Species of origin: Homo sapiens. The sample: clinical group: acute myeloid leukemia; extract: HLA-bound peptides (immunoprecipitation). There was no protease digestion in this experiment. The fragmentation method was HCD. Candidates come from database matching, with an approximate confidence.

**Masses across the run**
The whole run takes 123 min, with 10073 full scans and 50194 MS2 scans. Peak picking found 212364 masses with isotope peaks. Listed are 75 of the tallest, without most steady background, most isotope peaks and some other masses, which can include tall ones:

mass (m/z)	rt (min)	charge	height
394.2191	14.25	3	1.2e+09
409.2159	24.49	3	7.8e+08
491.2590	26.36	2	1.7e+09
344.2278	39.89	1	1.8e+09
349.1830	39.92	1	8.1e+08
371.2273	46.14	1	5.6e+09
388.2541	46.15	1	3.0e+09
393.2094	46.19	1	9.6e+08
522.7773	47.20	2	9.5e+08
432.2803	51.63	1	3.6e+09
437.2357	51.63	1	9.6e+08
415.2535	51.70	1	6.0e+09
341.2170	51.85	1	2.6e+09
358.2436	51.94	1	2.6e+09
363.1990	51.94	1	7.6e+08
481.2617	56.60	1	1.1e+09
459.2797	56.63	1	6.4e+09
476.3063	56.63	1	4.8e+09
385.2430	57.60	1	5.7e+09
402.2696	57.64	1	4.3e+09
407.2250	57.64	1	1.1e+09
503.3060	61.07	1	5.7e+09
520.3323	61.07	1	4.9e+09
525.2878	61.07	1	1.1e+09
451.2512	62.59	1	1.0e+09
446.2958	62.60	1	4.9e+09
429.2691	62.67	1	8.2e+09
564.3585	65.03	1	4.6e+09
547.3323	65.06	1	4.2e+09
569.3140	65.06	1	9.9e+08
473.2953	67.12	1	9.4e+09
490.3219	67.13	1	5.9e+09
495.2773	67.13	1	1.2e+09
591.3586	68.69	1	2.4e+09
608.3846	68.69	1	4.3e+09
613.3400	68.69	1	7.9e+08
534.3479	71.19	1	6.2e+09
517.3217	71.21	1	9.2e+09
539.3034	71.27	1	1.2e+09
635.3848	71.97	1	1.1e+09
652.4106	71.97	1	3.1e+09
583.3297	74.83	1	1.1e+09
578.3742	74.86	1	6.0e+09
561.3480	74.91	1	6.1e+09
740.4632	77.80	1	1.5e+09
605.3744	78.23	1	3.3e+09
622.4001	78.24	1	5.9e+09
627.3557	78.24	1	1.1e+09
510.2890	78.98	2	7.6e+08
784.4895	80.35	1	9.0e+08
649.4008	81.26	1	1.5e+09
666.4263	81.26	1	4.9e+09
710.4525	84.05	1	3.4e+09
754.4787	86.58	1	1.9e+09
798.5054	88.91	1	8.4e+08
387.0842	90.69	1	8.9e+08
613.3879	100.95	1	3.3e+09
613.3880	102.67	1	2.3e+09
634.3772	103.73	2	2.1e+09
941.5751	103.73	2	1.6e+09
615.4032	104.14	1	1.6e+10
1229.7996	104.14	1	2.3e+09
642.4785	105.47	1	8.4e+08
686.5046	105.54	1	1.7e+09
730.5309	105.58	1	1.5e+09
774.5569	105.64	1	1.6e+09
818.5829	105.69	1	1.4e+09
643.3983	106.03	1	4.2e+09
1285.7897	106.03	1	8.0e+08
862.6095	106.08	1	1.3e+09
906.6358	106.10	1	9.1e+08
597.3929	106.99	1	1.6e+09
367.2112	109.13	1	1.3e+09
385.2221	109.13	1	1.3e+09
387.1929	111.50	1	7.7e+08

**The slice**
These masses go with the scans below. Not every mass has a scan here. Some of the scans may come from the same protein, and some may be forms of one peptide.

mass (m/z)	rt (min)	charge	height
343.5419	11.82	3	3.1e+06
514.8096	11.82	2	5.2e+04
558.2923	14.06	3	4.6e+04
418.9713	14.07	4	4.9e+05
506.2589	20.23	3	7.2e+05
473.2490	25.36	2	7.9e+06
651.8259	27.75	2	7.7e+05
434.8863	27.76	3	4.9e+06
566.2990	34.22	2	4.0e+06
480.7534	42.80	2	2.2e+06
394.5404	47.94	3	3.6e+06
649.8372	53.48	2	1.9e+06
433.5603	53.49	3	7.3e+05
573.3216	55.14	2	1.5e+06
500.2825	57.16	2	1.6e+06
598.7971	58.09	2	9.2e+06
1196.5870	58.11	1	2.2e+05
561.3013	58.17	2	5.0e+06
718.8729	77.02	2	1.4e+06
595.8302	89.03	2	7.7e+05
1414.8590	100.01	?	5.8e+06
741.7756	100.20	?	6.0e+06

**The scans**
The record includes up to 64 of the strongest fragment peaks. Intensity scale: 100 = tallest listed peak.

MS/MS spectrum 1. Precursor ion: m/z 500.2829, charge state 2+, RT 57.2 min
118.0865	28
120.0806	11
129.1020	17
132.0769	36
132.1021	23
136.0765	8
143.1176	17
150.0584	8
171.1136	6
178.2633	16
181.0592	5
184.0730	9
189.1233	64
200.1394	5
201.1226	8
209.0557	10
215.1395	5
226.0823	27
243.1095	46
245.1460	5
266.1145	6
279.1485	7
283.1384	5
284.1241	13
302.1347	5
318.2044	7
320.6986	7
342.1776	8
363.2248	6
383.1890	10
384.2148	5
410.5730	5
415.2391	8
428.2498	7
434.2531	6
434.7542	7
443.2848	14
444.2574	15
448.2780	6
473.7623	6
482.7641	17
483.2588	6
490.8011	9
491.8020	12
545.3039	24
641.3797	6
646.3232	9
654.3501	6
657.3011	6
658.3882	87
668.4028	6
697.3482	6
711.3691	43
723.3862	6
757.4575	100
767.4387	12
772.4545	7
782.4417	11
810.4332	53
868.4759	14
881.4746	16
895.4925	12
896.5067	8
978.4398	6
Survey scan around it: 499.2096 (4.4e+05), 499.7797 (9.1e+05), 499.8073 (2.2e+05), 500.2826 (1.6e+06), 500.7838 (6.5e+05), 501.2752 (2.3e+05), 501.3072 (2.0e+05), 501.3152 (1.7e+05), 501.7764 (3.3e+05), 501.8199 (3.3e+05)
Peptide call: NQVLREAGL
P(correct): 99%
Fragment matches: 132.1021 -> y1; 171.1136 -> y2-H2O; 189.1233 -> y2; 226.0823 -> b2-NH3; 243.1095 -> b2; 342.1776 -> b3; 434.2531 -> y8-H2O++; 545.3039 -> y5; 658.3882 -> y6; 723.3862 -> b6-NH3; 757.4575 -> y7

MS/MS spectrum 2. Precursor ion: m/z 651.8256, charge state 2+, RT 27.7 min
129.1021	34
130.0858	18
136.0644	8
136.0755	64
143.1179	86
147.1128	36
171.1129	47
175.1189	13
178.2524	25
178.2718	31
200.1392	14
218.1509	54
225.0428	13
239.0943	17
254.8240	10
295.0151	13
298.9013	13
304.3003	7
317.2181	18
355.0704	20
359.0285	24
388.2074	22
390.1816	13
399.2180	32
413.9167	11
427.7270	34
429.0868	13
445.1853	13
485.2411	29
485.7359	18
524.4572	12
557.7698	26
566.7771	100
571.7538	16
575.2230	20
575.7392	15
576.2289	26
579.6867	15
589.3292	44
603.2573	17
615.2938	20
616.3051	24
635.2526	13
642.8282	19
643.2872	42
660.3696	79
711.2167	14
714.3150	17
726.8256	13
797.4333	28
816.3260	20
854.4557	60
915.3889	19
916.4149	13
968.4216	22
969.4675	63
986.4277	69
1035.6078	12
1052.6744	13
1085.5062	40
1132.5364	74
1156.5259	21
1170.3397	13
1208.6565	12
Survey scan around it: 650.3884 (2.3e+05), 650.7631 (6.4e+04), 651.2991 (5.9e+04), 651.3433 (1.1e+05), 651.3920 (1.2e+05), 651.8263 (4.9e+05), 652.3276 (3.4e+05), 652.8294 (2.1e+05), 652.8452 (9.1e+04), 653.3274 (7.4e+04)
Peptide call: AVYDGHAGSQVAK
P(correct): 99%
Fragment matches: 129.1021 -> y1-H2O; 130.0858 -> y1-NH3; 136.0755 -> imm. Y; 143.1179 -> a2; 147.1128 -> y1; 171.1129 -> b2; 200.1392 -> y2-H2O; 218.1509 -> y2; 317.2181 -> y3; 399.2180 -> y8++; 427.7270 -> y9++; 485.2411 -> y10++; 557.7698 -> y11-H2O++; 566.7771 -> y11++; 589.3292 -> y6; 616.3051 -> y12++; 642.8282 -> parent-H2O++; 643.2872 -> b6; 660.3696 -> y7; 714.3150 -> b7; 797.4333 -> y8; 854.4557 -> y9; 968.4216 -> b10-H2O; 969.4675 -> y10; 986.4277 -> b10; 1085.5062 -> b11; 1132.5364 -> y11; 1156.5259 -> b12

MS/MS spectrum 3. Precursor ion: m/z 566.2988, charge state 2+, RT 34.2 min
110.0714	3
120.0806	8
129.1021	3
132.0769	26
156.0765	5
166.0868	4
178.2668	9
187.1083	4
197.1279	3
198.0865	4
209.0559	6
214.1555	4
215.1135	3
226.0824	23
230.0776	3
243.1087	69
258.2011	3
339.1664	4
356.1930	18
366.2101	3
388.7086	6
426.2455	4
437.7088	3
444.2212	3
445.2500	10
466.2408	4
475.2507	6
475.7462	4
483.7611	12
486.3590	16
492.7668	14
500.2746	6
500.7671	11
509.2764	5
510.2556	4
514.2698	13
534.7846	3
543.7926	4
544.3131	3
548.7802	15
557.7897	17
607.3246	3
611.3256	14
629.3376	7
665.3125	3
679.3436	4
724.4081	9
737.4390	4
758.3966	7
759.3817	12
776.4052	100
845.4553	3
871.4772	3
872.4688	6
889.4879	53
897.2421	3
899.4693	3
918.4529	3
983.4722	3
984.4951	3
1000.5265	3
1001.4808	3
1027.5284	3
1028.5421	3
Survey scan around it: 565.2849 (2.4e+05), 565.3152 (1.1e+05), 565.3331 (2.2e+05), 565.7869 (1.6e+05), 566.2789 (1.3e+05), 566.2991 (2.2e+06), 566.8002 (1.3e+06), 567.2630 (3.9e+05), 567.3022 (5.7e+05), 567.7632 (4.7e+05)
Peptide call: NQLPRKNDF
P(correct): 99%
Fragment matches: 120.0806 -> imm. F; 166.0868 -> y1; 215.1135 -> a2; 226.0824 -> b2-NH3; 230.0776 -> ND internal; 243.1087 -> b2; 339.1664 -> b3-NH3; 356.1930 -> b3; 388.7086 -> y6++; 426.2455 -> b7++; 445.2500 -> y7++; 475.2507 -> b8-NH3++; 483.7611 -> b8++; 500.2746 -> y8-H2O++; 500.7671 -> y8-NH3++; 509.2764 -> y8++; 514.2698 -> RKND internal; 557.7897 -> parent-NH3++; 611.3256 -> PRKND internal; 679.3436 -> y5; 737.4390 -> b6; 758.3966 -> y6-H2O; 759.3817 -> y6-NH3; 776.4052 -> y6; 871.4772 -> y7-H2O; 872.4688 -> y7-NH3; 889.4879 -> y7; 1000.5265 -> y8-NH3

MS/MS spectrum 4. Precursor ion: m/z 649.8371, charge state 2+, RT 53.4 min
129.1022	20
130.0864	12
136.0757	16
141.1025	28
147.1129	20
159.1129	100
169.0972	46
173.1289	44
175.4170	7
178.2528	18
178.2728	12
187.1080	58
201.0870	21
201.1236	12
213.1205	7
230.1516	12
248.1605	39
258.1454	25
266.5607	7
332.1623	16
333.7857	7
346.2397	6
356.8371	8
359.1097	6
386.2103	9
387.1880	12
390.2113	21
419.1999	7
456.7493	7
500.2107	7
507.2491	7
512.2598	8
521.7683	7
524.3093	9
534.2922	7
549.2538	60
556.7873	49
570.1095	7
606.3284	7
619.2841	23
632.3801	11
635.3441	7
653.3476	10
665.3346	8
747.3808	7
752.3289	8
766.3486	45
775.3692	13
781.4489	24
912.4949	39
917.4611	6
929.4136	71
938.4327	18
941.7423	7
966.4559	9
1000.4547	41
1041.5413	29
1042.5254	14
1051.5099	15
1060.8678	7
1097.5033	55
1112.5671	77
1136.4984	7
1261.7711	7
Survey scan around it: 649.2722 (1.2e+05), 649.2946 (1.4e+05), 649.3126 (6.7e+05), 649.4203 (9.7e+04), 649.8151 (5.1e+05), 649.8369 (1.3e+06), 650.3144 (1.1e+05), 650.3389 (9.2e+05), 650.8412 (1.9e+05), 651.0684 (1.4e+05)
Peptide call: SVAEMKEYITK
P(correct): 99%
Fragment matches: 129.1022 -> y1-H2O; 130.0864 -> y1-NH3; 136.0757 -> imm. Y; 147.1129 -> y1; 159.1129 -> a2; 169.0972 -> b2-H2O; 187.1080 -> b2; 201.0870 -> AE internal; 230.1516 -> a3; 248.1605 -> y2; 258.1454 -> b3; 387.1880 -> b4; 456.7493 -> y7++; 500.2107 -> b5-H2O; 507.2491 -> EYIT internal; 512.2598 -> y8-H2O++; 524.3093 -> y4; 534.2922 -> KEYI internal; 556.7873 -> y9++; 606.3284 -> y10++; 635.3441 -> y5-H2O; 653.3476 -> y5; 775.3692 -> b7; 781.4489 -> y6; 912.4949 -> y7; 938.4327 -> b8; 1041.5413 -> y8; 1051.5099 -> b9; 1112.5671 -> y9
Another precursor seems to contribute: TVPAYFNDSQR, charge 2, m/z 649.31; its peaks: 201.1236 -> b2; 390.2113 -> y3; 619.2841 -> y5; 766.3486 -> y6; 929.4136 -> y7; 1000.4547 -> y8; 1097.5033 -> y9

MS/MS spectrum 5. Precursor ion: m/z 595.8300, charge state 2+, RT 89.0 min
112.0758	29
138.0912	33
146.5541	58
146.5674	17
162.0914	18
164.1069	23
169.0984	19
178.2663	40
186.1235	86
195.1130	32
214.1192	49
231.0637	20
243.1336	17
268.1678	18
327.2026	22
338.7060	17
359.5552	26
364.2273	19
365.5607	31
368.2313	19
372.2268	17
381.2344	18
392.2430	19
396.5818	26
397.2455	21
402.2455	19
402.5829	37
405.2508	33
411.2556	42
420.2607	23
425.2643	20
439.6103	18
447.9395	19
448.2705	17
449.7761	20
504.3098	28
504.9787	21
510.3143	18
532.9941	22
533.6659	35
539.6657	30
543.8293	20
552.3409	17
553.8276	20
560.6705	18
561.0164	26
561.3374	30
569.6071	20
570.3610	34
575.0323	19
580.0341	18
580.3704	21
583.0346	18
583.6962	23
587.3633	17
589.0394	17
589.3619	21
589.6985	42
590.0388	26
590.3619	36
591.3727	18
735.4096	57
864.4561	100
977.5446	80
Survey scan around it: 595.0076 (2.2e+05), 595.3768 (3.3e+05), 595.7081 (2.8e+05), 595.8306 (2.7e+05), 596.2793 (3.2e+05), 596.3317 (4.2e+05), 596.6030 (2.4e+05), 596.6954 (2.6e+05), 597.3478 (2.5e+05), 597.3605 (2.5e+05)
Peptide call: NVIEAVYNRL
P(correct): 90%
Fragment matches: 186.1235 -> a2; 214.1192 -> b2; 327.2026 -> b3; 402.2455 -> y3; 735.4096 -> y6; 864.4561 -> y7; 977.5446 -> y8

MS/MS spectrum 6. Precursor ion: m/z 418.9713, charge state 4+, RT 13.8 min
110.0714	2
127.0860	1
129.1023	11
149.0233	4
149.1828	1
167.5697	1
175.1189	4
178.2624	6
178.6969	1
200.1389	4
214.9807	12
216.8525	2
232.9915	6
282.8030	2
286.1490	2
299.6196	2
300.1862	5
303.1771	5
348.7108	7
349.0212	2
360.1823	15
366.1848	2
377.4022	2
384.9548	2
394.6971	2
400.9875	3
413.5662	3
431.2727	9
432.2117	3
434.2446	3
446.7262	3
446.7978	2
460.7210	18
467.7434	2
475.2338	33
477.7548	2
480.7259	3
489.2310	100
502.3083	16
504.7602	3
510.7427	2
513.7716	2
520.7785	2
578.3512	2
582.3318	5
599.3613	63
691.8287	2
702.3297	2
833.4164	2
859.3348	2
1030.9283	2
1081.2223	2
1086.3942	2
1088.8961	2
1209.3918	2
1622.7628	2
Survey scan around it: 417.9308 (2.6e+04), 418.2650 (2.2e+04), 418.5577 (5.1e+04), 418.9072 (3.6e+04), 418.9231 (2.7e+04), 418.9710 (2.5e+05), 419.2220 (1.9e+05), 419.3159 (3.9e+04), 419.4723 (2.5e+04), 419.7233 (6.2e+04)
Peptide call: RRGFSDSGGGPPAKQR
P(correct): 99%
Fragment matches: 175.1189 -> y1; 200.1389 -> AK internal; 286.1490 -> y2-NH3; 300.1862 -> y5++; 303.1771 -> y2; 348.7108 -> y6++; 360.1823 -> b6++; 394.6971 -> b7-H2O++; 431.2727 -> y3; 432.2117 -> b8++; 434.2446 -> y9++; 460.7210 -> b9++; 477.7548 -> y10++; 489.2310 -> b10++; 502.3083 -> y4; 582.3318 -> y5-NH3; 599.3613 -> y5; 702.3297 -> b6-NH3

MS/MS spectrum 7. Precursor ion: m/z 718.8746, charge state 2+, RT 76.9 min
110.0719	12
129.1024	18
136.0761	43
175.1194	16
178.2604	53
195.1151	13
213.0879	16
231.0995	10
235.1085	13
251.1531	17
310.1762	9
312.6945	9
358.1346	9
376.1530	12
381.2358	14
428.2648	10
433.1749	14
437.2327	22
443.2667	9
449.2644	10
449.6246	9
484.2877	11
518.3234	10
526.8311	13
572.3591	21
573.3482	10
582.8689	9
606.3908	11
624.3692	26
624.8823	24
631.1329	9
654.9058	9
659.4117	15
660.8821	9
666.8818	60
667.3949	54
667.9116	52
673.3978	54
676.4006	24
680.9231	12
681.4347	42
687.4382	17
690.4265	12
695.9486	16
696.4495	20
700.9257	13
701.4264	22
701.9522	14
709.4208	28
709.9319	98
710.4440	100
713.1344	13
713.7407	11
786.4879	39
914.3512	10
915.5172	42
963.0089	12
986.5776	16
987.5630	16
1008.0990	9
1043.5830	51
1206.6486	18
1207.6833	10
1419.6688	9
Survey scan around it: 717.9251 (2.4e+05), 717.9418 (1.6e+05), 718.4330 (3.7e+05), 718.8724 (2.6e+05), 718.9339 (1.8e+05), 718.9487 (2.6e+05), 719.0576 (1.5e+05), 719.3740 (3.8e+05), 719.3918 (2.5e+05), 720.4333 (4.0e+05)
Peptide call: ETYGAELTANVLR
P(correct): 99%
Fragment matches: 136.0761 -> imm. Y; 175.1194 -> y1; 213.0879 -> b2-H2O; 231.0995 -> b2; 376.1530 -> b3-H2O; 433.1749 -> b4-H2O; 449.2644 -> y8-H2O++; 484.2877 -> y4-NH3; 572.3591 -> y5; 673.3978 -> y6; 786.4879 -> y7; 915.5172 -> y8; 986.5776 -> y9; 1043.5830 -> y10; 1206.6486 -> y11

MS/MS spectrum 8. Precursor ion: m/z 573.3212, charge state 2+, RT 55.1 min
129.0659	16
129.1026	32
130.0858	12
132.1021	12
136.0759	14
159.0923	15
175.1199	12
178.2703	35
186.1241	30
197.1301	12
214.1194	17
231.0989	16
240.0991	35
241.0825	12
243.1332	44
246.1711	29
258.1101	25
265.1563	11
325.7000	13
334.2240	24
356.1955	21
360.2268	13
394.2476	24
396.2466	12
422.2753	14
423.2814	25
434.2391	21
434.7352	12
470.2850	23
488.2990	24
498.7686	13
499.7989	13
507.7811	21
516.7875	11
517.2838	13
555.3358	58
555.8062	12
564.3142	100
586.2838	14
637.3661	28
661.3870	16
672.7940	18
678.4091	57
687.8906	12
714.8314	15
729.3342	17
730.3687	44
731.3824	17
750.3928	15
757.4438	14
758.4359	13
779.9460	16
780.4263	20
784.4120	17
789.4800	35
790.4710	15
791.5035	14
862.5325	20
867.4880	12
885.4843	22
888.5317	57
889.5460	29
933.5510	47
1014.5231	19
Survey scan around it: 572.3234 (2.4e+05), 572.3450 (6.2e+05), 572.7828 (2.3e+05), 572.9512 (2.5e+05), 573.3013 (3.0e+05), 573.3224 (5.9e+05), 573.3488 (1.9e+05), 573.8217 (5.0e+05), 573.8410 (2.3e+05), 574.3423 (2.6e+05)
Peptide call: EQVKRIMEL
P(correct): 95%
Fragment matches: 132.1021 -> y1; 240.0991 -> b2-H2O; 241.0825 -> b2-NH3; 243.1332 -> y2-H2O; 258.1101 -> b2; 434.2391 -> b7-H2O++; 434.7352 -> b7-NH3++; 498.7686 -> b8-H2O++; 499.7989 -> y8-H2O++; 507.7811 -> b8++; 564.3142 -> parent-H2O++; 789.4800 -> y6; 867.4880 -> b7-H2O; 885.4843 -> b7; 888.5317 -> y7; 1014.5231 -> b8

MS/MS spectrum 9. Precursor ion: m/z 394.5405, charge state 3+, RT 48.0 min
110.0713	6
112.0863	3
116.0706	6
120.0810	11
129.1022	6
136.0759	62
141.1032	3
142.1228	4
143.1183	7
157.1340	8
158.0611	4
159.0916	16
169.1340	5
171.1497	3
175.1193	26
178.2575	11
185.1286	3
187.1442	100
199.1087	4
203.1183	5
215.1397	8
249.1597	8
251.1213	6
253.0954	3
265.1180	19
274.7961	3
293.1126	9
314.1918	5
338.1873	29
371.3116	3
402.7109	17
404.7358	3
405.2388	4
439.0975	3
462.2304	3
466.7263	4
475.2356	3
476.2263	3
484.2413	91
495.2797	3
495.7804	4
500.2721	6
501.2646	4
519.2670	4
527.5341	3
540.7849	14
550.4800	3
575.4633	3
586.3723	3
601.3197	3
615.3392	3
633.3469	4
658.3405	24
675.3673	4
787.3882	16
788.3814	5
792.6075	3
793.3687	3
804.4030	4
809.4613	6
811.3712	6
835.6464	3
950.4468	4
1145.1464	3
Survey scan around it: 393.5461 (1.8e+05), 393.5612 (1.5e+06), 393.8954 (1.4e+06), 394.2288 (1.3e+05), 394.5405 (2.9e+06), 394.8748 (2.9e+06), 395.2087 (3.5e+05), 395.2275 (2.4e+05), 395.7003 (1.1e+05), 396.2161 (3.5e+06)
Peptide call: TLYEGTWRR
P(correct): 99%
Fragment matches: 112.0863 -> imm. R-NH3; 136.0759 -> imm. Y; 159.0916 -> imm. W; 175.1193 -> y1; 187.1442 -> a2; 215.1397 -> b2; 265.1180 -> YE-CO internal; 293.1126 -> YE internal; 314.1918 -> y2-NH3; 338.1873 -> y5++; 402.7109 -> y6++; 475.2356 -> y7-H2O++; 484.2413 -> y7++; 500.2721 -> y3-NH3; 540.7849 -> y8++; 601.3197 -> y4-NH3; 658.3405 -> y5-NH3; 675.3673 -> y5; 787.3882 -> y6-NH3; 804.4030 -> y6; 950.4468 -> y7-NH3

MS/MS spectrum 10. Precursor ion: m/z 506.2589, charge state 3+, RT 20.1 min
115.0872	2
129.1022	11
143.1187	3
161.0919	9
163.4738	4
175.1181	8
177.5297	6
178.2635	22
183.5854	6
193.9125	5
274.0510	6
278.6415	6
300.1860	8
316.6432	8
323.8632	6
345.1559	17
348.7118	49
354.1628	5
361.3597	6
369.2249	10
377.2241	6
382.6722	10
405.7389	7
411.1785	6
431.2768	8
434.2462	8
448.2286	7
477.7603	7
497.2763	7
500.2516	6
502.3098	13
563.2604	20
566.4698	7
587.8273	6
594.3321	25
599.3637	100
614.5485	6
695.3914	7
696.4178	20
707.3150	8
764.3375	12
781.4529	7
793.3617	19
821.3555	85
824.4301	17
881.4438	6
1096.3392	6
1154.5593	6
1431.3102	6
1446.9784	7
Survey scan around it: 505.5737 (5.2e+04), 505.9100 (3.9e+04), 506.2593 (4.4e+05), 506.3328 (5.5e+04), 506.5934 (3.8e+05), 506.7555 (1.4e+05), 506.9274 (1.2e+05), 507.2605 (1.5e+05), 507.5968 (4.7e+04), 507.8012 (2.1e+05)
Relative to scan 6, the neutral mass is about 156.10 Da lighter. Shared peaks include that scan's y1, y3, y4, y5, y5++, y6++, y9++ and y10++. Shifted by that mass, divided by the ion's charge: that scan's b8++ to 354.1628 (b7++ here), b9++ to 382.6722 (b8++ here), b10++ to 411.1785 (b9++ here).
Peptide call: RGFSDSGGGPPAKQR
P(correct): 99%
Fragment matches: 175.1181 -> y1; 300.1860 -> y5++; 316.6432 -> b6-H2O++; 345.1559 -> b7-H2O++; 348.7118 -> y6++; 354.1628 -> b7++; 377.2241 -> y7++; 382.6722 -> b8++; 405.7389 -> y8++; 411.1785 -> b9++; 431.2768 -> y3; 434.2462 -> y9++; 448.2286 -> b4; 477.7603 -> y10++; 500.2516 -> parent-H2O+++; 502.3098 -> y4; 563.2604 -> b5; 599.3637 -> y5; 696.4178 -> y6; 707.3150 -> b7; 764.3375 -> b8; 793.3617 -> a9; 821.3555 -> b9

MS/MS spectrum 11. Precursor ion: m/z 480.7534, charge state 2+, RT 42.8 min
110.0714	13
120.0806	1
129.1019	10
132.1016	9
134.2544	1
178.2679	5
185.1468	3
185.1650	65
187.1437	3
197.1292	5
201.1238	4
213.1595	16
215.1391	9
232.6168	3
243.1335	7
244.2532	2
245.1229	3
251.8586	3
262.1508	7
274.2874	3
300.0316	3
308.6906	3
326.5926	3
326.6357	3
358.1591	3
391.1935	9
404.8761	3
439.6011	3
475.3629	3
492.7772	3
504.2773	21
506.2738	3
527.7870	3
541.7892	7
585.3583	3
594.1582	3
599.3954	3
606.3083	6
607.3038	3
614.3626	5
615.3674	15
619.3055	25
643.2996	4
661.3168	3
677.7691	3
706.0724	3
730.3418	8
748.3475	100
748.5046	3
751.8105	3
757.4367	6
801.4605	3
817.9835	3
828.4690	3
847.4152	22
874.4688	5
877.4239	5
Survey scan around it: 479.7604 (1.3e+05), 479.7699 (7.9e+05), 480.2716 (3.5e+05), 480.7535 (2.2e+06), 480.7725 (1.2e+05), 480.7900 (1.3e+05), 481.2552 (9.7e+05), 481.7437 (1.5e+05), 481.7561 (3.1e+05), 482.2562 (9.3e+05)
Peptide call: LVEDLERS
P(correct): 95%
Fragment matches: 185.1650 -> a2; 213.1595 -> b2; 215.1391 -> LE-CO internal; 243.1335 -> LE internal; 245.1229 -> y2-NH3; 262.1508 -> y2; 358.1591 -> EDL internal; 391.1935 -> y3; 504.2773 -> y4; 619.3055 -> y5; 730.3418 -> y6-H2O; 748.3475 -> y6; 847.4152 -> y7

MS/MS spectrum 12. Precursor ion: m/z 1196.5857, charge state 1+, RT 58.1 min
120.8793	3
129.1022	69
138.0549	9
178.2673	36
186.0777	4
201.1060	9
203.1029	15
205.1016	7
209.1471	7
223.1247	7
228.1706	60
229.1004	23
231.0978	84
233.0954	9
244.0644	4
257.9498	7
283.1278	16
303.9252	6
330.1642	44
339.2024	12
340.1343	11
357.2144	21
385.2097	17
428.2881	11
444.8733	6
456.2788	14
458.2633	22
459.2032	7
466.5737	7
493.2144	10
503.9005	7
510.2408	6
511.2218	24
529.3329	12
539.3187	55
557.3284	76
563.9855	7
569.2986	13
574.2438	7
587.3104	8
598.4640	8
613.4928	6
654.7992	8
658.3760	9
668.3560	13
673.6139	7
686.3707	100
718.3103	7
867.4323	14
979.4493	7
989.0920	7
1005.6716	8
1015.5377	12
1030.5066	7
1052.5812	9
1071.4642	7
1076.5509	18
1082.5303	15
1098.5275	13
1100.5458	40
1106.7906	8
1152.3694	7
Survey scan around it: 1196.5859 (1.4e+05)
Peptide call: TEVKVEPMTY
P(correct): 99%
Fragment matches: 201.1060 -> PM-CO internal; 203.1029 -> a2; 205.1016 -> MT-CO internal; 228.1706 -> VK internal; 229.1004 -> PM internal; 231.0978 -> b2; 233.0954 -> MT internal; 283.1278 -> y2; 330.1642 -> b3; 339.2024 -> EVK-H2O internal; 357.2144 -> EVK internal; 456.2788 -> EVKV internal; 458.2633 -> b4; 493.2144 -> y4-H2O; 511.2218 -> y4; 529.3329 -> a5; 539.3187 -> b5-H2O; 557.3284 -> b5; 658.3760 -> a6; 668.3560 -> b6-H2O; 686.3707 -> b6; 867.4323 -> y7

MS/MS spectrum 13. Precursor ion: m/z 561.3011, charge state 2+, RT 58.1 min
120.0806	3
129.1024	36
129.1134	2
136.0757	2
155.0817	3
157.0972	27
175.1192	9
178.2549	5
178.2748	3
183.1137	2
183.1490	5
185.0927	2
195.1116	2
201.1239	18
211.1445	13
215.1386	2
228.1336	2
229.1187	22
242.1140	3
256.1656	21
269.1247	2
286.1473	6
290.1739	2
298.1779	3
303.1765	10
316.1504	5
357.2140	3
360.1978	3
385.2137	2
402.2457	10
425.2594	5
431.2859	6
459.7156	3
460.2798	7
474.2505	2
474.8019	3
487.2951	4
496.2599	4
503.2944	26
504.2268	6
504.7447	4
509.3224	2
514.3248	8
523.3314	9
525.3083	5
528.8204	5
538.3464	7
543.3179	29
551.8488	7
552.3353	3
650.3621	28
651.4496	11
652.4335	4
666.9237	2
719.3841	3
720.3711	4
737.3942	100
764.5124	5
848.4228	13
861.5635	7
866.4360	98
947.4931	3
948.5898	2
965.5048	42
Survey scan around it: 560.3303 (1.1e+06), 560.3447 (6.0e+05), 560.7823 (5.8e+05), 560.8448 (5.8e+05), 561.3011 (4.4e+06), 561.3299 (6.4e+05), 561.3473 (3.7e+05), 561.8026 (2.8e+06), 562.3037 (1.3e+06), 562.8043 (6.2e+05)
Peptide call: GVVESFTVQR
P(correct): 99%
Fragment matches: 120.0806 -> imm. F; 129.1024 -> a2; 129.1134 -> imm. R; 157.0972 -> b2; 175.1192 -> y1; 183.1137 -> TV-H2O internal; 201.1239 -> TV internal; 228.1336 -> VQ internal; 229.1187 -> VE internal; 256.1656 -> b3; 286.1473 -> y2-NH3; 303.1765 -> y2; 316.1504 -> VES internal; 360.1978 -> y6-H2O++; 402.2457 -> y3; 474.2505 -> y8-H2O++; 503.2944 -> y4; 650.3621 -> y5; 719.3841 -> y6-H2O; 720.3711 -> y6-NH3; 737.3942 -> y6; 848.4228 -> y7-H2O; 866.4360 -> y7; 965.5048 -> y8

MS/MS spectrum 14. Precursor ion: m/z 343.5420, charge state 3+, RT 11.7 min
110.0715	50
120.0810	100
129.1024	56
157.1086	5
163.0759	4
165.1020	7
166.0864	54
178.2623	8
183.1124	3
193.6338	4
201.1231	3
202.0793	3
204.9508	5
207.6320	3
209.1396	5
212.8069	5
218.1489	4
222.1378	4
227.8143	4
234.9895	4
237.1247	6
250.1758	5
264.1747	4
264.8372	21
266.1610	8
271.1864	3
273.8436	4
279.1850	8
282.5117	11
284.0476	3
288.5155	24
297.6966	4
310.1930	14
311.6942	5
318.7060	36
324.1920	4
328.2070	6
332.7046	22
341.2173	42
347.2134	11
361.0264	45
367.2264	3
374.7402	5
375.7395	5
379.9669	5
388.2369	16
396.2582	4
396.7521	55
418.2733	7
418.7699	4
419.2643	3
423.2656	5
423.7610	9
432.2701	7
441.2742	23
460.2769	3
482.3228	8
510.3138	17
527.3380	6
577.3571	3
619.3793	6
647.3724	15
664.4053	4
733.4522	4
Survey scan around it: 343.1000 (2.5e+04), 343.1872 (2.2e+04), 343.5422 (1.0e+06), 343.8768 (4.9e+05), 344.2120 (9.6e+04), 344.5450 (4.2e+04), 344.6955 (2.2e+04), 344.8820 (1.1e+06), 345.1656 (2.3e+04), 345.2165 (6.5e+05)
Peptide call: RRTLHKAF
P(correct): 99%
Fragment matches: 110.0715 -> imm. H; 120.0810 -> imm. F; 157.1086 -> b2++; 166.0864 -> y1; 183.1124 -> y3++; 207.6320 -> b3++; 237.1247 -> y2; 264.1747 -> b4++; 266.1610 -> HK internal; 324.1920 -> b5-NH3++; 332.7046 -> b5++; 388.2369 -> b6-NH3++; 396.7521 -> b6++; 423.2656 -> b7-H2O++; 423.7610 -> b7-NH3++; 432.2701 -> b7++; 510.3138 -> b4-NH3; 527.3380 -> b4; 647.3724 -> b5-NH3; 664.4053 -> b5

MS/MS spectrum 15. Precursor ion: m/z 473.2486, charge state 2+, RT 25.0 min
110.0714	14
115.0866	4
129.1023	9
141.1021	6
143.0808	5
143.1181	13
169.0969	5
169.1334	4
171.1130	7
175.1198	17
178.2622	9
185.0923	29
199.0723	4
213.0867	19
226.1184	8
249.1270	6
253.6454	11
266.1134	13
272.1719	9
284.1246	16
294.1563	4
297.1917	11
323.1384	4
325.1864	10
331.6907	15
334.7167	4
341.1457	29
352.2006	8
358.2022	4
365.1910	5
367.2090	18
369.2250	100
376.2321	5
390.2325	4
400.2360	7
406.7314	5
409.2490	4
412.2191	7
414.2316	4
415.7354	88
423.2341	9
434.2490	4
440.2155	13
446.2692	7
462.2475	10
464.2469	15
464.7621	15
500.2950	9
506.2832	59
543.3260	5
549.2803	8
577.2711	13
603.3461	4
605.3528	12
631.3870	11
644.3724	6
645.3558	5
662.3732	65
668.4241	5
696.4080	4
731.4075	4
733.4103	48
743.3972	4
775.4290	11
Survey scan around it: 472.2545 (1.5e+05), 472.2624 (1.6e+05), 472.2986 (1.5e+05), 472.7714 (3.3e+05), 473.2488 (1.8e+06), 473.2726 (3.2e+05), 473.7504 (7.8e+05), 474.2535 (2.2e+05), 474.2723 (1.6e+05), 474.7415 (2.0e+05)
Peptide call: DPAGVHPPR
P(correct): 99%
Fragment matches: 110.0714 -> imm. H; 141.1021 -> PA-CO internal; 169.0969 -> PA internal; 175.1198 -> y1; 185.0923 -> a2; 213.0867 -> b2; 226.1184 -> PAG internal; 253.6454 -> y4++; 266.1134 -> b3-H2O; 272.1719 -> y2; 284.1246 -> b3; 294.1563 -> GVH internal; 323.1384 -> b4-H2O; 325.1864 -> PAGV internal; 331.6907 -> y6++; 341.1457 -> b4; 352.2006 -> y3-NH3; 365.1910 -> AGVH internal; 367.2090 -> y7++; 369.2250 -> y3; 412.2191 -> a5; 415.7354 -> y8++; 440.2155 -> b5; 462.2475 -> PAGVH internal; 464.2469 -> parent-H2O++; 506.2832 -> y4; 549.2803 -> a6; 577.2711 -> b6; 605.3528 -> y5; 662.3732 -> y6; 733.4103 -> y7

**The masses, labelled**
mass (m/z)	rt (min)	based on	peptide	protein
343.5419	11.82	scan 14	RRTLHKAF	SSB
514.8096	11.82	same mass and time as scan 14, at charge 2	RRTLHKAF	SSB
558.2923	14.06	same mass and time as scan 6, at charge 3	RRGFSDSGGGPPAKQR	PNN
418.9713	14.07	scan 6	RRGFSDSGGGPPAKQR	PNN
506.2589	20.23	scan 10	RGFSDSGGGPPAKQR	PNN
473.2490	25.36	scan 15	DPAGVHPPR	NSUN2
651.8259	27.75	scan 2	AVYDGHAGSQVAK	PPM1A
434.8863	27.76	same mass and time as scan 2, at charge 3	AVYDGHAGSQVAK	PPM1A
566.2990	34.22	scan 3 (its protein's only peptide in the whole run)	NQLPRKNDF	PDCD2 (rests on one peptide)
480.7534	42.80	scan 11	LVEDLERS	PYCARD
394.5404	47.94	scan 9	TLYEGTWRR	CAPN1
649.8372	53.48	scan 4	SVAEMKEYITK	DSN1
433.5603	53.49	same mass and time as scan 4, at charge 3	SVAEMKEYITK	DSN1
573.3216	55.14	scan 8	EQVKRIMEL	MAP3K4
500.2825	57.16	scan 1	NQVLREAGL	NAA15
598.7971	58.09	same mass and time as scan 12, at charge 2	TEVKVEPMTY	DSN1
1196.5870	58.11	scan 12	TEVKVEPMTY	DSN1
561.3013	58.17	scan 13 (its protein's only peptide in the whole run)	GVVESFTVQR	HLA-DRB1 (or a close relative) (rests on one peptide)
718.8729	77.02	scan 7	ETYGAELTANVLR	PYCARD
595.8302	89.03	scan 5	NVIEAVYNRL	PPM1A
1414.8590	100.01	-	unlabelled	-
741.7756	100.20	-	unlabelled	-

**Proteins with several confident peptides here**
- Scans 2 and 5: 2 peptides of Protein phosphatase 1A (PPM1A, P35813). These scans cover residues 57-69 and 356-365 of its 382 residues.
- Scans 4 and 12: 2 peptides of Kinetochore-associated protein DSN1 homolog (DSN1, Q9H410). These scans cover residues 207-217 and 250-259 of its 356 residues.
- Scans 6 and 10: 2 peptides of Pinin (PNN, Q9H307). These scans cover residues 62-77 of its 717 residues.
- Scans 7 and 11: 2 peptides of Apoptosis-associated speck-like protein containing a CARD (PYCARD, Q9ULZ3). These scans cover residues 62-74 and 188-195 of its 195 residues.